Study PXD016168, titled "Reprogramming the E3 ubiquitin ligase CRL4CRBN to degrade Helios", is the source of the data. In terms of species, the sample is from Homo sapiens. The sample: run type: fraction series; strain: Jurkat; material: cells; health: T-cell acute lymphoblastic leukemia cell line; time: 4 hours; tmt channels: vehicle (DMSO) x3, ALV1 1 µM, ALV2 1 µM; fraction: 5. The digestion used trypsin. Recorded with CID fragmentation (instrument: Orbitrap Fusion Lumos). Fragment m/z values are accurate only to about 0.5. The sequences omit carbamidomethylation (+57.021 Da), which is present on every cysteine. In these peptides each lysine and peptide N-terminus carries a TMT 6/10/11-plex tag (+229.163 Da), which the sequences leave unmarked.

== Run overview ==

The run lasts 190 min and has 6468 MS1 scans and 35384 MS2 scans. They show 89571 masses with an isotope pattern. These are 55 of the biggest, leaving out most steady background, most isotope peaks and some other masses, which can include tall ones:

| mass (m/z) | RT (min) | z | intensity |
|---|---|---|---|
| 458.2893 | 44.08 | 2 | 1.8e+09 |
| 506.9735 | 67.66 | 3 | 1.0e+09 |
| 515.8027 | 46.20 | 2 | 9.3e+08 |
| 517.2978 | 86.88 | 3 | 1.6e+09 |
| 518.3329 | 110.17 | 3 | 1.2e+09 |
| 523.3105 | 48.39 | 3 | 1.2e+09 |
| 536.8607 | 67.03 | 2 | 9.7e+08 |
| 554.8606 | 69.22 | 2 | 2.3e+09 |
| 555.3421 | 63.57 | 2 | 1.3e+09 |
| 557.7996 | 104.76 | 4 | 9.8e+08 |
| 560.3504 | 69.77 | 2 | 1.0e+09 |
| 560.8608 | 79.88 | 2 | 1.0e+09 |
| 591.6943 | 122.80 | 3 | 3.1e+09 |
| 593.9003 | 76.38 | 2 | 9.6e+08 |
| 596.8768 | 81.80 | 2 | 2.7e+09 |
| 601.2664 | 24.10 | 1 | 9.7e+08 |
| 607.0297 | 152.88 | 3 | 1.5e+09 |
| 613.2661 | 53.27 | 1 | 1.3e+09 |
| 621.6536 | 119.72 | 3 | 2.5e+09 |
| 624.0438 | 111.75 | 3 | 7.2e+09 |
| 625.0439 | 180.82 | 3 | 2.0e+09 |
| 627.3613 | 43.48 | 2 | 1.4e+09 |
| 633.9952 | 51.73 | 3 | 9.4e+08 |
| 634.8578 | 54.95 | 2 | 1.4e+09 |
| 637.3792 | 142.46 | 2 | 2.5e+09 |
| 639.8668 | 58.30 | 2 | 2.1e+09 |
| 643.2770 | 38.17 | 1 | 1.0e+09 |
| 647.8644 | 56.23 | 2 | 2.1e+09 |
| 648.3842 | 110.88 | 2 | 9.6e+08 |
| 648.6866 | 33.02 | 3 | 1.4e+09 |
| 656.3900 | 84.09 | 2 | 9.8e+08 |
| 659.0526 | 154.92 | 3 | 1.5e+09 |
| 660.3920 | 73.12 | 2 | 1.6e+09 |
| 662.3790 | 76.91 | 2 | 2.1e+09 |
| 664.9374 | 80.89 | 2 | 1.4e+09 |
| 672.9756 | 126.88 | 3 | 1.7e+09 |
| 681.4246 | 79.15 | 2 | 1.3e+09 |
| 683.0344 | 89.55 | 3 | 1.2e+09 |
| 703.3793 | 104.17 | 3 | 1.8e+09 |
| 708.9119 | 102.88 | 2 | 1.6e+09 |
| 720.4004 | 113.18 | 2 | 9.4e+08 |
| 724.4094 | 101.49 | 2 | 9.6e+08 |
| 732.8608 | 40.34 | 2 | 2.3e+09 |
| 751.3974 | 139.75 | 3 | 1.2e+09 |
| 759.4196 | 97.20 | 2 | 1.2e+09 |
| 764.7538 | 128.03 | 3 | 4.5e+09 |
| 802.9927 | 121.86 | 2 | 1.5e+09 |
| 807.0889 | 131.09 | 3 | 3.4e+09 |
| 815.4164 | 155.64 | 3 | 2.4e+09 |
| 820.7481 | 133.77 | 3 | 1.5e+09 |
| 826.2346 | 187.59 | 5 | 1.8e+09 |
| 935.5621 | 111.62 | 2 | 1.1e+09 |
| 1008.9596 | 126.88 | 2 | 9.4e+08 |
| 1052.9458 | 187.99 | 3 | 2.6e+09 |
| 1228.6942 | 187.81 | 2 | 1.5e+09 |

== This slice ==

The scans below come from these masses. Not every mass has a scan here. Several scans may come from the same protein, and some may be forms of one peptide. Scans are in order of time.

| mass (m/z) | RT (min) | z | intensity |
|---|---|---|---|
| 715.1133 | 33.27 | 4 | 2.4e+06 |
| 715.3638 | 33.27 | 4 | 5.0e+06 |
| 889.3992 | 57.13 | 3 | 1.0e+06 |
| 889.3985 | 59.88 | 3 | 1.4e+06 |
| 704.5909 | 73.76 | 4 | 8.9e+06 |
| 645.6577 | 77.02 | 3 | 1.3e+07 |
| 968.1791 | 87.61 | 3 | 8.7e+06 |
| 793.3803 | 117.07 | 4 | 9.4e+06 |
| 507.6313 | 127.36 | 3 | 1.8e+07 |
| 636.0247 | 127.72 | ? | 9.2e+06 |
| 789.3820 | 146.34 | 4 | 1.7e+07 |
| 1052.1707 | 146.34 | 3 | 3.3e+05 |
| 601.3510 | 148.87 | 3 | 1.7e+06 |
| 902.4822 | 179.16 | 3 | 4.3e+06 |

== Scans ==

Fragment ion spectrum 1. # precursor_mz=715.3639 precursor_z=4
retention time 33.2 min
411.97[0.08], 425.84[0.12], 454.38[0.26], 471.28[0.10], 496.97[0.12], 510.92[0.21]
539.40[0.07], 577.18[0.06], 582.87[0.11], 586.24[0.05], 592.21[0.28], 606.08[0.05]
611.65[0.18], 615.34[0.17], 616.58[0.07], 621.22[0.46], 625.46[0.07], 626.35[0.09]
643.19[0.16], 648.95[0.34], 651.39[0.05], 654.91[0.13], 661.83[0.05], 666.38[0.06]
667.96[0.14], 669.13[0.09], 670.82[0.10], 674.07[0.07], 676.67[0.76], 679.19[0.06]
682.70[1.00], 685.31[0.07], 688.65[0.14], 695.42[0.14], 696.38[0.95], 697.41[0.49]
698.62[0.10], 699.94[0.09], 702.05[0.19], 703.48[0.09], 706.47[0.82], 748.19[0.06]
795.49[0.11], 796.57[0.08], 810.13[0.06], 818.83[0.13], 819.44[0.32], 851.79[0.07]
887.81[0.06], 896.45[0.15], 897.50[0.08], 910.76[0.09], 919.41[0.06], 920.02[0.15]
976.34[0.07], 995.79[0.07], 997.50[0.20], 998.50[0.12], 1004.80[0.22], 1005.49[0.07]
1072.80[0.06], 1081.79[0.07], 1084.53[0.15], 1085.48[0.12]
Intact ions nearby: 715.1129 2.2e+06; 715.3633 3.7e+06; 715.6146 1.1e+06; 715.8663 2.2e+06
Assigned peaks: y4 (471.28) | y6 (696.38) | y7 (795.49) | y8 (896.45) | y9 (997.50) | y10 (1084.53) | y17^2 (919.41) | y19^2 (1004.80) | b4 (626.35) | b6^2 (425.84) | b7^2 (454.38) | b8^2 (510.92) | b9^2 (539.40) | b11^2 (625.46) | b14^2 (818.83) | b15^3 (592.21) | b16^3 (621.22) | b17^3 (654.91) | b19^2 (1081.79) | b5-H2O (695.42) | a5 (685.31) | y6 M+1 (697.41) | y8 M+1 (897.50) | y9 M+1 (998.50) | y10 M+1 (1085.48)
Proposed peptide: GPNQSHGIGTASWNHSTTVPQPQAR selected as M+1
Confidence: 98%
Other contenders: n/a
Protein: Homeobox and leucine zipper protein Homez (HOMEZ, Q8IX15)

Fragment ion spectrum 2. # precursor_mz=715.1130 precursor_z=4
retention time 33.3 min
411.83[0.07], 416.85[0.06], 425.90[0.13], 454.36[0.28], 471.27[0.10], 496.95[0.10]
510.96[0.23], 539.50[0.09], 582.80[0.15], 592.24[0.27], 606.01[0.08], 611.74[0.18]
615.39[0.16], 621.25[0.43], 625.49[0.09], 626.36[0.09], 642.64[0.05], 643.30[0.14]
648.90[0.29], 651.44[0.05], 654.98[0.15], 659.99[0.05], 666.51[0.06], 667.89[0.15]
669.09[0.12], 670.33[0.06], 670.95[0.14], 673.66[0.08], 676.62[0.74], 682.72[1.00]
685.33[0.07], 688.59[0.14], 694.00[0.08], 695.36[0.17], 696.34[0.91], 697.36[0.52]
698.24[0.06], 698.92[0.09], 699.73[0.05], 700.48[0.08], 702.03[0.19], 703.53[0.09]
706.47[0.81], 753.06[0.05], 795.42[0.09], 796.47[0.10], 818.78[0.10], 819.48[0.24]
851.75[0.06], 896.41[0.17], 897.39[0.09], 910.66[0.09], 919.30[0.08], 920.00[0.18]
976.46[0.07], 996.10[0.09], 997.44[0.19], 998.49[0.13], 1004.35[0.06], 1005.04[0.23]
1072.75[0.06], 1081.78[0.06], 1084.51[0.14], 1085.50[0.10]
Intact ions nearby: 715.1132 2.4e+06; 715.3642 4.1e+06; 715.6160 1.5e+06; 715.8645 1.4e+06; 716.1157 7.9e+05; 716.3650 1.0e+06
Assigned peaks: y4 (471.27) | y6 (696.34) | y7 (795.42) | y8 (896.41) | y9 (997.44) | y10 (1084.51) | y17^2 (919.30) | y19^2 (1004.35) | b6^2 (425.90) | b7^2 (454.36) | b8^2 (510.96) | b9^2 (539.50) | b11^2 (625.49) | b14^2 (818.78) | b16^3 (621.25) | b19^2 (1081.78) | b5-H2O (695.36) | a5 (685.33) | y6 M+1 (697.36) | y8 M+1 (897.39) | y9 M+1 (998.49) | y10 M+1 (1085.50)
Proposed peptide: GPNQSHGIGTASWNHSTTVPQPQAR
Confidence: 99%
Other contenders: n/a
Protein: Homeobox and leucine zipper protein Homez (HOMEZ, Q8IX15)

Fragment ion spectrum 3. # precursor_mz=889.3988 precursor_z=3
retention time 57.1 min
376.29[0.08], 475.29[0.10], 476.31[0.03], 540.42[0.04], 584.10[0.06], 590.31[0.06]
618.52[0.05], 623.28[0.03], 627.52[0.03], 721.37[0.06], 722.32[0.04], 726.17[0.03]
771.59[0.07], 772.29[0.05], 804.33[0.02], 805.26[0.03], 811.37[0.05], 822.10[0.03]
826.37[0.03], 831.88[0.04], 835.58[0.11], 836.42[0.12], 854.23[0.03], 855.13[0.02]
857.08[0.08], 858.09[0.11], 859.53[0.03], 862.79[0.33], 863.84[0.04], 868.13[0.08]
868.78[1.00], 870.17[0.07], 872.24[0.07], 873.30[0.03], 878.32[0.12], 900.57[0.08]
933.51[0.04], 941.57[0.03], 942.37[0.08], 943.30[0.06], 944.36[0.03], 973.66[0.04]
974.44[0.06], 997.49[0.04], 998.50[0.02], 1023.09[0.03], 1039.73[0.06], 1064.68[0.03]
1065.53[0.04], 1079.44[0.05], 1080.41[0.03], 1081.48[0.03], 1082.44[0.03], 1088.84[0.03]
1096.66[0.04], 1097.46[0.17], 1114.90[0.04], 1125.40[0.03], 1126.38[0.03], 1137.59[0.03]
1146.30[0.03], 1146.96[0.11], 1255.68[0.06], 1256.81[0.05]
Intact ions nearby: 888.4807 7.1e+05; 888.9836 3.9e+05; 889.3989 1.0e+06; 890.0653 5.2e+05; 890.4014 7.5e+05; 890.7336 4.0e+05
Assigned peaks: y1 (376.29) | y2 (475.29) | y3 (590.31) | y4 (721.37) | y6 (997.49) | y12^2 (862.79) | b3 (623.28) | b5 (811.37) | b6 (942.37) | b7 (1079.44) | b12^2 (835.58) | b6 M+1 (943.30) | y6 M+1 (998.50) | b7 M+1 (1080.41)
Proposed peptide: TYEGMMHSSCQQEM(+15.99)MDVK
Confidence: 90%
Other contenders: TYEGMMHSSCQQEMM(+15.99)DVK 5%
Same sequence; the site is what is uncertain.
Protein: Acyl-protein thioesterase 1 (LYPLA1, O75608)

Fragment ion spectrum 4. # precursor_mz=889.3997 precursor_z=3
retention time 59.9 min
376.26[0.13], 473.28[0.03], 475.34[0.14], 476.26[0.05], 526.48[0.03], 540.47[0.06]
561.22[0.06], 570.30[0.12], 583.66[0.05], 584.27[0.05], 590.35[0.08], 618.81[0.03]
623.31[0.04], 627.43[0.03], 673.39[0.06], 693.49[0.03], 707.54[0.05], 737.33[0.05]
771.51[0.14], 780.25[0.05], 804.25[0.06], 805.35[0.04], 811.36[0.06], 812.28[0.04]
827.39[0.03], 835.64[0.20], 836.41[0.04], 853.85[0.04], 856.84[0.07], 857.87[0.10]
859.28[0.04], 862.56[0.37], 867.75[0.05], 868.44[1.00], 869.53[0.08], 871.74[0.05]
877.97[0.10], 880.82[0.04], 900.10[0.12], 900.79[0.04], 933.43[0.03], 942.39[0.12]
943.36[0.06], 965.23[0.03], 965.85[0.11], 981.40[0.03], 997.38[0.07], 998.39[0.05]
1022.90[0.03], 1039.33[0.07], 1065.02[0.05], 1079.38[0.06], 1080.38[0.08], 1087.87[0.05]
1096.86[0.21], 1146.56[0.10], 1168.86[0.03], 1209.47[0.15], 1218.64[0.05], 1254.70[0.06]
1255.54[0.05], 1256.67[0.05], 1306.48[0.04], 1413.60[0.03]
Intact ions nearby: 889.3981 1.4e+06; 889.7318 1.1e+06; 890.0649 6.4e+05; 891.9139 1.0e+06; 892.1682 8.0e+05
The same precursor as scan 3, but 3 min later. A modification may sit on another residue here, which would move the fragments between the two sites. Recurring here: scan 3's b6, b7, b12^2, y1, y2, y3, y6 and y12^2.
Assigned peaks: y1 (376.26) | y2 (475.34) | y3 (590.35) | y4 (737.33) | y5 (868.44) | y6 (997.38) | y12^2 (862.56) | b3 (623.31) | b5 (811.36) | b6 (942.39) | b7 (1079.38) | b11^2 (771.51) | b12^2 (835.64) | b13^2 (900.10) | b14^2 (965.85) | b16^2 (1096.86) | b5 M+1 (812.28) | y5 M+1 (869.53) | b6 M+1 (943.36) | y6 M+1 (998.39)
Proposed peptide: TYEGMMHSSCQQEMM(+15.99)DVK
Confidence: 95%
Other contenders: n/a
Protein: Acyl-protein thioesterase 1 (LYPLA1, O75608)

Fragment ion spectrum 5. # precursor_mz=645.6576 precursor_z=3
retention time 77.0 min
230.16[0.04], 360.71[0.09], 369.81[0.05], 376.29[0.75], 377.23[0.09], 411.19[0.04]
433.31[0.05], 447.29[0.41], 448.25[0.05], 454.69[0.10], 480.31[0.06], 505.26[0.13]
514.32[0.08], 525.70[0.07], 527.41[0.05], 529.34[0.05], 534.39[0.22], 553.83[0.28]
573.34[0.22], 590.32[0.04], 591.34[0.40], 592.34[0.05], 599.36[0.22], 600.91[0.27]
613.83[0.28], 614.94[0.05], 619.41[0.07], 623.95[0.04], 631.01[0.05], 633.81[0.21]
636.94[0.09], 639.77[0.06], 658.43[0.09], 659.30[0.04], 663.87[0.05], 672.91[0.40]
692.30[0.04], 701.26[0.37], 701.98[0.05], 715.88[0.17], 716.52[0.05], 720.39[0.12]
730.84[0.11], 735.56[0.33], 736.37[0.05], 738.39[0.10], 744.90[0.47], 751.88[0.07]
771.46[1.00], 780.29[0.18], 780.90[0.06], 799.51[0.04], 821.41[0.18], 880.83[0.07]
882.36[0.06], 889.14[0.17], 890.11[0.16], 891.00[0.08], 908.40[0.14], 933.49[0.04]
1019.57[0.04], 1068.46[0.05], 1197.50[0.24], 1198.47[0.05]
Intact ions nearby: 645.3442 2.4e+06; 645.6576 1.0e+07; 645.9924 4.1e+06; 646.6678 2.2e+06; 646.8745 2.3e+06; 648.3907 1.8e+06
Assigned peaks: y1 (376.29) | y2 (447.29) | y3 (534.39) | y4 (591.34) | y5 (738.39) | y5^2 (369.81) | y7^2 (514.32) | b3 (529.34) | b4 (658.43) | b5 (821.41) | b6 (908.40) | b6^2 (454.69) | b7 (1068.46) | b8 (1197.50) | b8^2 (599.36) | b9^2 (672.91) | b10^2 (701.26) | b11^2 (744.90) | b12^2 (780.29) | y4-H2O (573.34) | y5-H2O (720.39) | y7-H2O^2 (505.26) | b7-H2O^2 (525.70) | b8-H2O^2 (590.32) | b9-H2O^2 (663.87) | b10-H2O^2 (692.30) | b12-H2O^2 (771.46) | y1 M+1 (377.23) | y2 M+1 (448.25) | y4 M+1 (592.34) | b4 M+1 (659.30) | b8 M+1 (1198.47)
Proposed peptide: AVEEYSCEFGSAK
Confidence: 99%
Other contenders: n/a
Protein: Isoform B of Solute carrier family 25 member 3 (SLC25A3, Q00325-2)

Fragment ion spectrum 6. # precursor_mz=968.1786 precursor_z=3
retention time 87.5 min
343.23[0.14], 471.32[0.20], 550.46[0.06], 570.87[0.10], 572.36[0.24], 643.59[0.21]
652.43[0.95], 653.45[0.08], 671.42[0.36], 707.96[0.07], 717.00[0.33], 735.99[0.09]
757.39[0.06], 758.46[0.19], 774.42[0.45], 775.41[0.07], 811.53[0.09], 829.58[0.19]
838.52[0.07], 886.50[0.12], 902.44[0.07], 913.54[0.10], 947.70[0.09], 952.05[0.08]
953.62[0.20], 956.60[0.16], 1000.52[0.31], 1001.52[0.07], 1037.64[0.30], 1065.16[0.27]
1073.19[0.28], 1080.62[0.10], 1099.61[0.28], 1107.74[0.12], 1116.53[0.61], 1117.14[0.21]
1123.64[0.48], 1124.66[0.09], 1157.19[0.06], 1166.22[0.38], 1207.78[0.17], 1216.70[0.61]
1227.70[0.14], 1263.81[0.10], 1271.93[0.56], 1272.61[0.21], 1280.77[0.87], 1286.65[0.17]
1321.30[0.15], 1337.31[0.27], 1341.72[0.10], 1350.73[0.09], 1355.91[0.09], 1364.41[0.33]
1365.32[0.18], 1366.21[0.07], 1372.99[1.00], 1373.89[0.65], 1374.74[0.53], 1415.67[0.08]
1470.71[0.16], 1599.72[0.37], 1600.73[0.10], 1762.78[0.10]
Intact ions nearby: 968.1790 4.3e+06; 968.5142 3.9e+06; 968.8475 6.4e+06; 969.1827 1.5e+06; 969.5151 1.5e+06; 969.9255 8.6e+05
Assigned peaks: y7 (774.42) | y10^2 (570.87) | y11^2 (652.43) | y12^2 (717.00) | y14^2 (838.52) | y15^2 (902.44) | y16^2 (952.05) | y18^2 (1037.64) | y19^2 (1073.19) | y20^2 (1116.53) | y21^2 (1166.22) | y22^2 (1216.70) | y23^2 (1280.77) | b1 (343.23) | b2 (471.32) | b3 (572.36) | b4 (671.42) | b5 (758.46) | b7 (886.50) | b8 (1000.52) | b9 (1099.61) | b9^2 (550.46) | b10 (1227.70) | b11 (1341.72) | b12 (1470.71) | b12^2 (735.99) | b13 (1599.72) | b14 (1762.78) | b17^2 (1065.16) | b22^2 (1321.30) | b23^2 (1364.41) | y7-NH3 (757.39) | y8-NH3 (913.54) | y10-NH3 (1123.64) | y11-NH3 (1286.65) | y12-NH3 (1415.67) | y12-H2O^2 (707.96) | y20-H2O^2 (1107.74) | b23-H2O^2 (1355.91) | b6-H2O or y22^3 (811.53) | b6 or y14-H2O^2 (829.58) | b20^2 or y22-H2O^2 (1207.78) | y7 M+1 (775.41) | b8 M+1 (1001.52) | y10-NH3 M+1 (1124.66) | b13 M+1 (1600.73)
Proposed peptide: LQTVSAGNVQNEEYPIRPSTLNSR
Confidence: 99%
Other contenders: n/a
Protein: SCL-interrupting locus protein (STIL, Q15468)

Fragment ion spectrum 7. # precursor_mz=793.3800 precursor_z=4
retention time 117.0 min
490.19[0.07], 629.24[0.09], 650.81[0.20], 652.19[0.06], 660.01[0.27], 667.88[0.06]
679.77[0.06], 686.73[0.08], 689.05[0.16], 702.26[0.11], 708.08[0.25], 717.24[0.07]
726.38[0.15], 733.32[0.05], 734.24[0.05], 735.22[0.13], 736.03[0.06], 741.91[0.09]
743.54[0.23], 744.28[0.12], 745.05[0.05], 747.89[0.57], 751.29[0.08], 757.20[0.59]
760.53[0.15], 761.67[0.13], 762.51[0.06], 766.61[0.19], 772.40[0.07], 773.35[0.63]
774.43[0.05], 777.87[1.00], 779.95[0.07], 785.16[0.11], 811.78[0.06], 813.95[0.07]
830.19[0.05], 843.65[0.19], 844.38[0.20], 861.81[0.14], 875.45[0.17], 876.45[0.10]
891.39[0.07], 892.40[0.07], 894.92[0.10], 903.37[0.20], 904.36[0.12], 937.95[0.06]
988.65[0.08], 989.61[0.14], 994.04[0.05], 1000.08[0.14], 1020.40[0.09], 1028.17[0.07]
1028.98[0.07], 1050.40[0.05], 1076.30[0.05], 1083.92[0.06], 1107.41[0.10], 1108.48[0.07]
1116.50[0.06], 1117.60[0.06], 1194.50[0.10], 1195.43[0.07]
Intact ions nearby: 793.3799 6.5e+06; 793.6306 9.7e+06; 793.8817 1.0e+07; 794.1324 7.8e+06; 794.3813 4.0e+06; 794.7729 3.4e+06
Assigned peaks: y4 (490.19) | y6 (733.32) | y8 (903.37) | y9 (1050.40) | y10 (1107.41) | y11 (1194.50) | y14^2 (743.54) | y18^2 (1028.17) | b4 (629.24) | b5 (760.53) | b6 (875.45) | b7 (988.65) | b8 (1116.50) | b12^2 (843.65) | b15^3 (660.01) | y7-H2O (772.40) | y7-NH3 (773.35) | y7-NH3 M+1 (774.43) | b6 M+1 (876.45) | y8 M+1 (904.36) | y10 M+1 (1108.48) | y11 M+1 (1195.43)
Proposed peptide: LTQGMDIQWM(+15.99)HVPGHSGFIGNEEADR
Confidence: 98%
Other contenders: n/a
Protein: Ribonuclease H1 (RNASEH1, O60930)

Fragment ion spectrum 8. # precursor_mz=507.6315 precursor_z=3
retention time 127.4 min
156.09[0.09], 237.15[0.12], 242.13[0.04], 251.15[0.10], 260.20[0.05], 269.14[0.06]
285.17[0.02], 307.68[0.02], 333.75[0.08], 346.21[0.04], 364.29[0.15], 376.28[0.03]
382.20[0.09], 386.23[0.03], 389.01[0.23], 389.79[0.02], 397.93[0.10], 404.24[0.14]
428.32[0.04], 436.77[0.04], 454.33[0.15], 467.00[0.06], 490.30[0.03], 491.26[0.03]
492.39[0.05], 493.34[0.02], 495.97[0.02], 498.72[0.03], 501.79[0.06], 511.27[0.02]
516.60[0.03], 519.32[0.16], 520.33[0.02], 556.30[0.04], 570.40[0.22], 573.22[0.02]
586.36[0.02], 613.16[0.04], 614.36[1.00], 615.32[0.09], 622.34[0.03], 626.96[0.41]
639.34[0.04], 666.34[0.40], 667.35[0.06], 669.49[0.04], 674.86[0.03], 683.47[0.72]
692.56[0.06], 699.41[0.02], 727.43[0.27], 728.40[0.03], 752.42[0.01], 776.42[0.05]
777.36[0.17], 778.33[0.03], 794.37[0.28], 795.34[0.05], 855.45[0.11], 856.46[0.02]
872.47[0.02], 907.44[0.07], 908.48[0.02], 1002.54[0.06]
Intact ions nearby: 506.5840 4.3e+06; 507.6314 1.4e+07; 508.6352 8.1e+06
Assigned peaks: y1 (156.09) | y2 (269.14) | y3 (382.20) | y4 (519.32) | y4^2 (260.20) | y5 (666.34) | y5^2 (333.75) | y6 (794.37) | y6^2 (397.93) | y7 (907.44) | y7^2 (454.33) | b2 (404.24) | b4 (614.36) | b5 (727.43) | b6 (855.45) | b6^2 (428.32) | b7 (1002.54) | b8^2 (570.40) | b9^2 (626.96) | b10^2 (683.47) | y6-NH3 (777.36) | b2-H2O (386.23) | a2 (376.28) | a4 (586.36) | y2-H2O or b3^2 (251.15) | b5^2 or y3-H2O (364.29) | y4 M+1 (520.33) | b4 M+1 (615.32) | y5 M+1 (667.35) | b5 M+1 (728.40) | y6-NH3 M+1 (778.33) | y6 M+1 (795.34) | b6 M+1 (856.46) | y7 M+1 (908.48)
Proposed peptide: SSPLIQFHLLH
Confidence: 99%
Other contenders: n/a
Protein: AP-2 complex subunit alpha-2 (AP2A2, O94973)

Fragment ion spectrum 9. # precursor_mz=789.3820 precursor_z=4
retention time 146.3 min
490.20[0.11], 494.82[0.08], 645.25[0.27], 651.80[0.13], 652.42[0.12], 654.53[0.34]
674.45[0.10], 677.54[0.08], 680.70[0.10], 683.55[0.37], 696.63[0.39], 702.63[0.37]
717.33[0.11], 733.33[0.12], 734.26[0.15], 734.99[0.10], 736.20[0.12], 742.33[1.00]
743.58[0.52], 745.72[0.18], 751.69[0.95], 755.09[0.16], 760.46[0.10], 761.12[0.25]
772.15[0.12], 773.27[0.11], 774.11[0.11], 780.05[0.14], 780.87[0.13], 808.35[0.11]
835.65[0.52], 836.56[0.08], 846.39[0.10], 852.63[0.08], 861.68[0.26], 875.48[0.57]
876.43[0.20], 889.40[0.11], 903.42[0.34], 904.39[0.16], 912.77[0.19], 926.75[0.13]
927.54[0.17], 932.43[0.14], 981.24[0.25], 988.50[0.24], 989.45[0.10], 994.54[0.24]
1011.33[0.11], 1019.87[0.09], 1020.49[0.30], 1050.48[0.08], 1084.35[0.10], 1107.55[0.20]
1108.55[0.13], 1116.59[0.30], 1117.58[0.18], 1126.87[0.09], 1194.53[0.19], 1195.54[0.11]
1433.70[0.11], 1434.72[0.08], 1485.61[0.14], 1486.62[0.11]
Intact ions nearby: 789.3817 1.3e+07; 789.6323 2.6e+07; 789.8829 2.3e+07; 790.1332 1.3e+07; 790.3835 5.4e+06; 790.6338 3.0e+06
Compared with scan 7, this peptide measures about 15.99 Da lighter. Shared peaks include that scan's b7, b8, y4, y6, y8, y9, y10 and y11. Shifted by that mass, divided by the ion's charge: scan 7's b12^2 to 835.65, b15^3 to 654.53, y18^2 to 1019.87.
Assigned peaks: y4 (490.20) | y6 (733.33) | y8 (903.42) | y9 (1050.48) | y10 (1107.55) | y11 (1194.53) | y14 (1485.61) | y18^2 (1019.87) | b5 (760.46) | b6 (875.48) | b7 (988.50) | b7^2 (494.82) | b8 (1116.59) | b10 (1433.70) | b12^2 (835.65) | b14^2 (912.77) | b15^2 (981.24) | b15^3 (654.53) | b16^3 (683.55) | b17^3 (702.63) | b18^2 (1126.87) | b18^3 (751.69) | b21^3 (846.39) | b5-H2O (742.33) | y16^2 or y23^3 (861.68) | b6 M+1 (876.43) | y8 M+1 (904.39) | b7 M+1 (989.45) | y10 M+1 (1108.55) | b8 M+1 (1117.58) | y11 M+1 (1195.54) | b10 M+1 (1434.72) | y14 M+1 (1486.62)
Proposed peptide: LTQGMDIQWMHVPGHSGFIGNEEADR
Confidence: 99%
Other contenders: n/a
Protein: Ribonuclease H1 (RNASEH1, O60930)

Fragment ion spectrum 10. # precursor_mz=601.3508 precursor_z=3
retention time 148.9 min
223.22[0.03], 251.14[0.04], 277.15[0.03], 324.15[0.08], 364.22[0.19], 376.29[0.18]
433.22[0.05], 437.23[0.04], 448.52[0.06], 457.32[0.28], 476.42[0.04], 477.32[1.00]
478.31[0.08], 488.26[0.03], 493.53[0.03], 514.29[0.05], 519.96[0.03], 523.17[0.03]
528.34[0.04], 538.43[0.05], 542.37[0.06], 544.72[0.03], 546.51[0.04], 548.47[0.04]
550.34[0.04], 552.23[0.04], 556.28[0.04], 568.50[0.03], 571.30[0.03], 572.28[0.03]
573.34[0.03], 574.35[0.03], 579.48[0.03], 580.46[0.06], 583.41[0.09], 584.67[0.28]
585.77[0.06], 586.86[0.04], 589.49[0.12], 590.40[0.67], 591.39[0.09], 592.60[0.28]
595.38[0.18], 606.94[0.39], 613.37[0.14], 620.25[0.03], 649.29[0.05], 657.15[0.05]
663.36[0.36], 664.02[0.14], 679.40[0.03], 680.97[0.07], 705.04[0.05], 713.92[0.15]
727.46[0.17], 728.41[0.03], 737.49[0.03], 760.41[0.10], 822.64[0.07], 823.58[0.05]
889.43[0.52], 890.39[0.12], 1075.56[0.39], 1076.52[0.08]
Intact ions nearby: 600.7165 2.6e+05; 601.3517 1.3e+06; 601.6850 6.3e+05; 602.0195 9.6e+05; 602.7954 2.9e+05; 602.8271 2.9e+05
Assigned peaks: y1 (376.29) | y2 (477.32) | y3 (590.40) | y4 (727.46) | y4^2 (364.22) | y5^2 (457.32) | y10^2 (737.49) | b3 (514.29) | b4 (613.37) | b5 (760.41) | b6 (889.43) | b7 (1075.56) | b7^2 (538.43) | b8^2 (606.94) | b9^2 (663.36) | b10^2 (713.92) | y3-NH3 (573.34) | y2 M+1 (478.31) | y3 M+1 (591.39) | b6 M+1 (890.39) | b7 M+1 (1076.52)
Proposed peptide: VNAVFEWHITK
Confidence: 99%
Other contenders: n/a
Protein: Peroxisomal multifunctional enzyme type 2 (HSD17B4, P51659)

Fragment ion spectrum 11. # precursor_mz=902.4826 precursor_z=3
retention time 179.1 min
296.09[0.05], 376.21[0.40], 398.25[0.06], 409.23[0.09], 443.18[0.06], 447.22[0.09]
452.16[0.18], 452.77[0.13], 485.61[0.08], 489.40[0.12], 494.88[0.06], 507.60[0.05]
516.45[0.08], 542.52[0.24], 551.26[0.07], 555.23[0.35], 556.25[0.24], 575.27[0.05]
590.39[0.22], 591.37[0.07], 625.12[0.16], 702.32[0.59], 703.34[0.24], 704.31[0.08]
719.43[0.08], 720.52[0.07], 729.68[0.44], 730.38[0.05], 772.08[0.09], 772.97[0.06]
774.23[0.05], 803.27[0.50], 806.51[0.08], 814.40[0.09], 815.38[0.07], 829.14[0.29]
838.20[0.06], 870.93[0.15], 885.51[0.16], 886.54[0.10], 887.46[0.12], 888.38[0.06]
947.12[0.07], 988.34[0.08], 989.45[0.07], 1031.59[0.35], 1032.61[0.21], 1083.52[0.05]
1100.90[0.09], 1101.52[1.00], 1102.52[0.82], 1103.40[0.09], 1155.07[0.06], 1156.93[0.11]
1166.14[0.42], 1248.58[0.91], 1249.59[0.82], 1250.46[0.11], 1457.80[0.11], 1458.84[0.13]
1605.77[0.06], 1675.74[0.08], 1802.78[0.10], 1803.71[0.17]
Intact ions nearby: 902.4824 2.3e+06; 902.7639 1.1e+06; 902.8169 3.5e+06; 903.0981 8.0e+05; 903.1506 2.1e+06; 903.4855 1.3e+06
Assigned peaks: y1 (376.21) | y2 (489.40) | y3 (590.39) | y4 (719.43) | y5 (806.51) | y6^2 (452.16) | y7 (1031.59) | y7^2 (516.45) | y11 (1457.80) | y11^2 (729.68) | y12^2 (803.27) | b5 (774.23) | b6 (887.46) | b7 (988.34) | b7^2 (494.88) | b8 (1101.52) | b8^2 (551.26) | b9 (1248.58) | b13^2 (838.20) | b14 (1802.78) | y6-H2O (885.51) | b8-H2O (1083.52) | b13-H2O^2 (829.14) | y3 M+1 (591.37) | y6-H2O M+1 (886.54) | b6 M+1 (888.38) | y7 M+1 (1032.61) | b8 M+1 (1102.52) | b9 M+1 (1249.59)
Proposed peptide: ENEGDITIFPESLQPSETLK
Confidence: 99%
Other contenders: n/a
Protein: SCL-interrupting locus protein (STIL, Q15468)

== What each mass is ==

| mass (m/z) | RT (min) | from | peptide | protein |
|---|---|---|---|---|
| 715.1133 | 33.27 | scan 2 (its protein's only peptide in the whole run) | GPNQSHGIGTASWNHSTTVPQPQAR | HOMEZ (rests on one peptide) |
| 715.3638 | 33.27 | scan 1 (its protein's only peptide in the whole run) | GPNQSHGIGTASWNHSTTVPQPQAR selected as M+1 | HOMEZ (rests on one peptide) |
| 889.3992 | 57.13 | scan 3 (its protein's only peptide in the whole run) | TYEGMMHSSCQQEM(+15.99)MDVK (site uncertain) | LYPLA1 (rests on one peptide) |
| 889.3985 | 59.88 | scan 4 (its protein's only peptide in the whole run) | TYEGMMHSSCQQEMM(+15.99)DVK | LYPLA1 (rests on one peptide) |
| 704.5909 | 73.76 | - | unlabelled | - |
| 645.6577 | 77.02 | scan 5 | AVEEYSCEFGSAK | SLC25A3 |
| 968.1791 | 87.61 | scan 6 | LQTVSAGNVQNEEYPIRPSTLNSR | STIL |
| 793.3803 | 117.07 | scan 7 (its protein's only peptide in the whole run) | LTQGMDIQWM(+15.99)HVPGHSGFIGNEEADR | RNASEH1 (rests on one peptide) |
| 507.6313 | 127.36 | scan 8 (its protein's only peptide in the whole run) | SSPLIQFHLLH | AP2A2 (rests on one peptide) |
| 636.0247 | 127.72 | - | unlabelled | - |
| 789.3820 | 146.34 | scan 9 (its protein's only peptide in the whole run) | LTQGMDIQWMHVPGHSGFIGNEEADR | RNASEH1 (rests on one peptide) |
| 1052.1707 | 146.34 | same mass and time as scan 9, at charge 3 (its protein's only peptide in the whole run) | LTQGMDIQWMHVPGHSGFIGNEEADR | RNASEH1 (rests on one peptide) |
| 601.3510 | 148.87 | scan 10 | VNAVFEWHITK | HSD17B4 |
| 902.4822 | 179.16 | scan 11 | ENEGDITIFPESLQPSETLK | STIL |

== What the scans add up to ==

- Scans 6 and 11: 2 peptides of SCL-interrupting locus protein (STIL, Q15468). These scans cover residues 538-561 and 1244-1263 of its 1287 residues.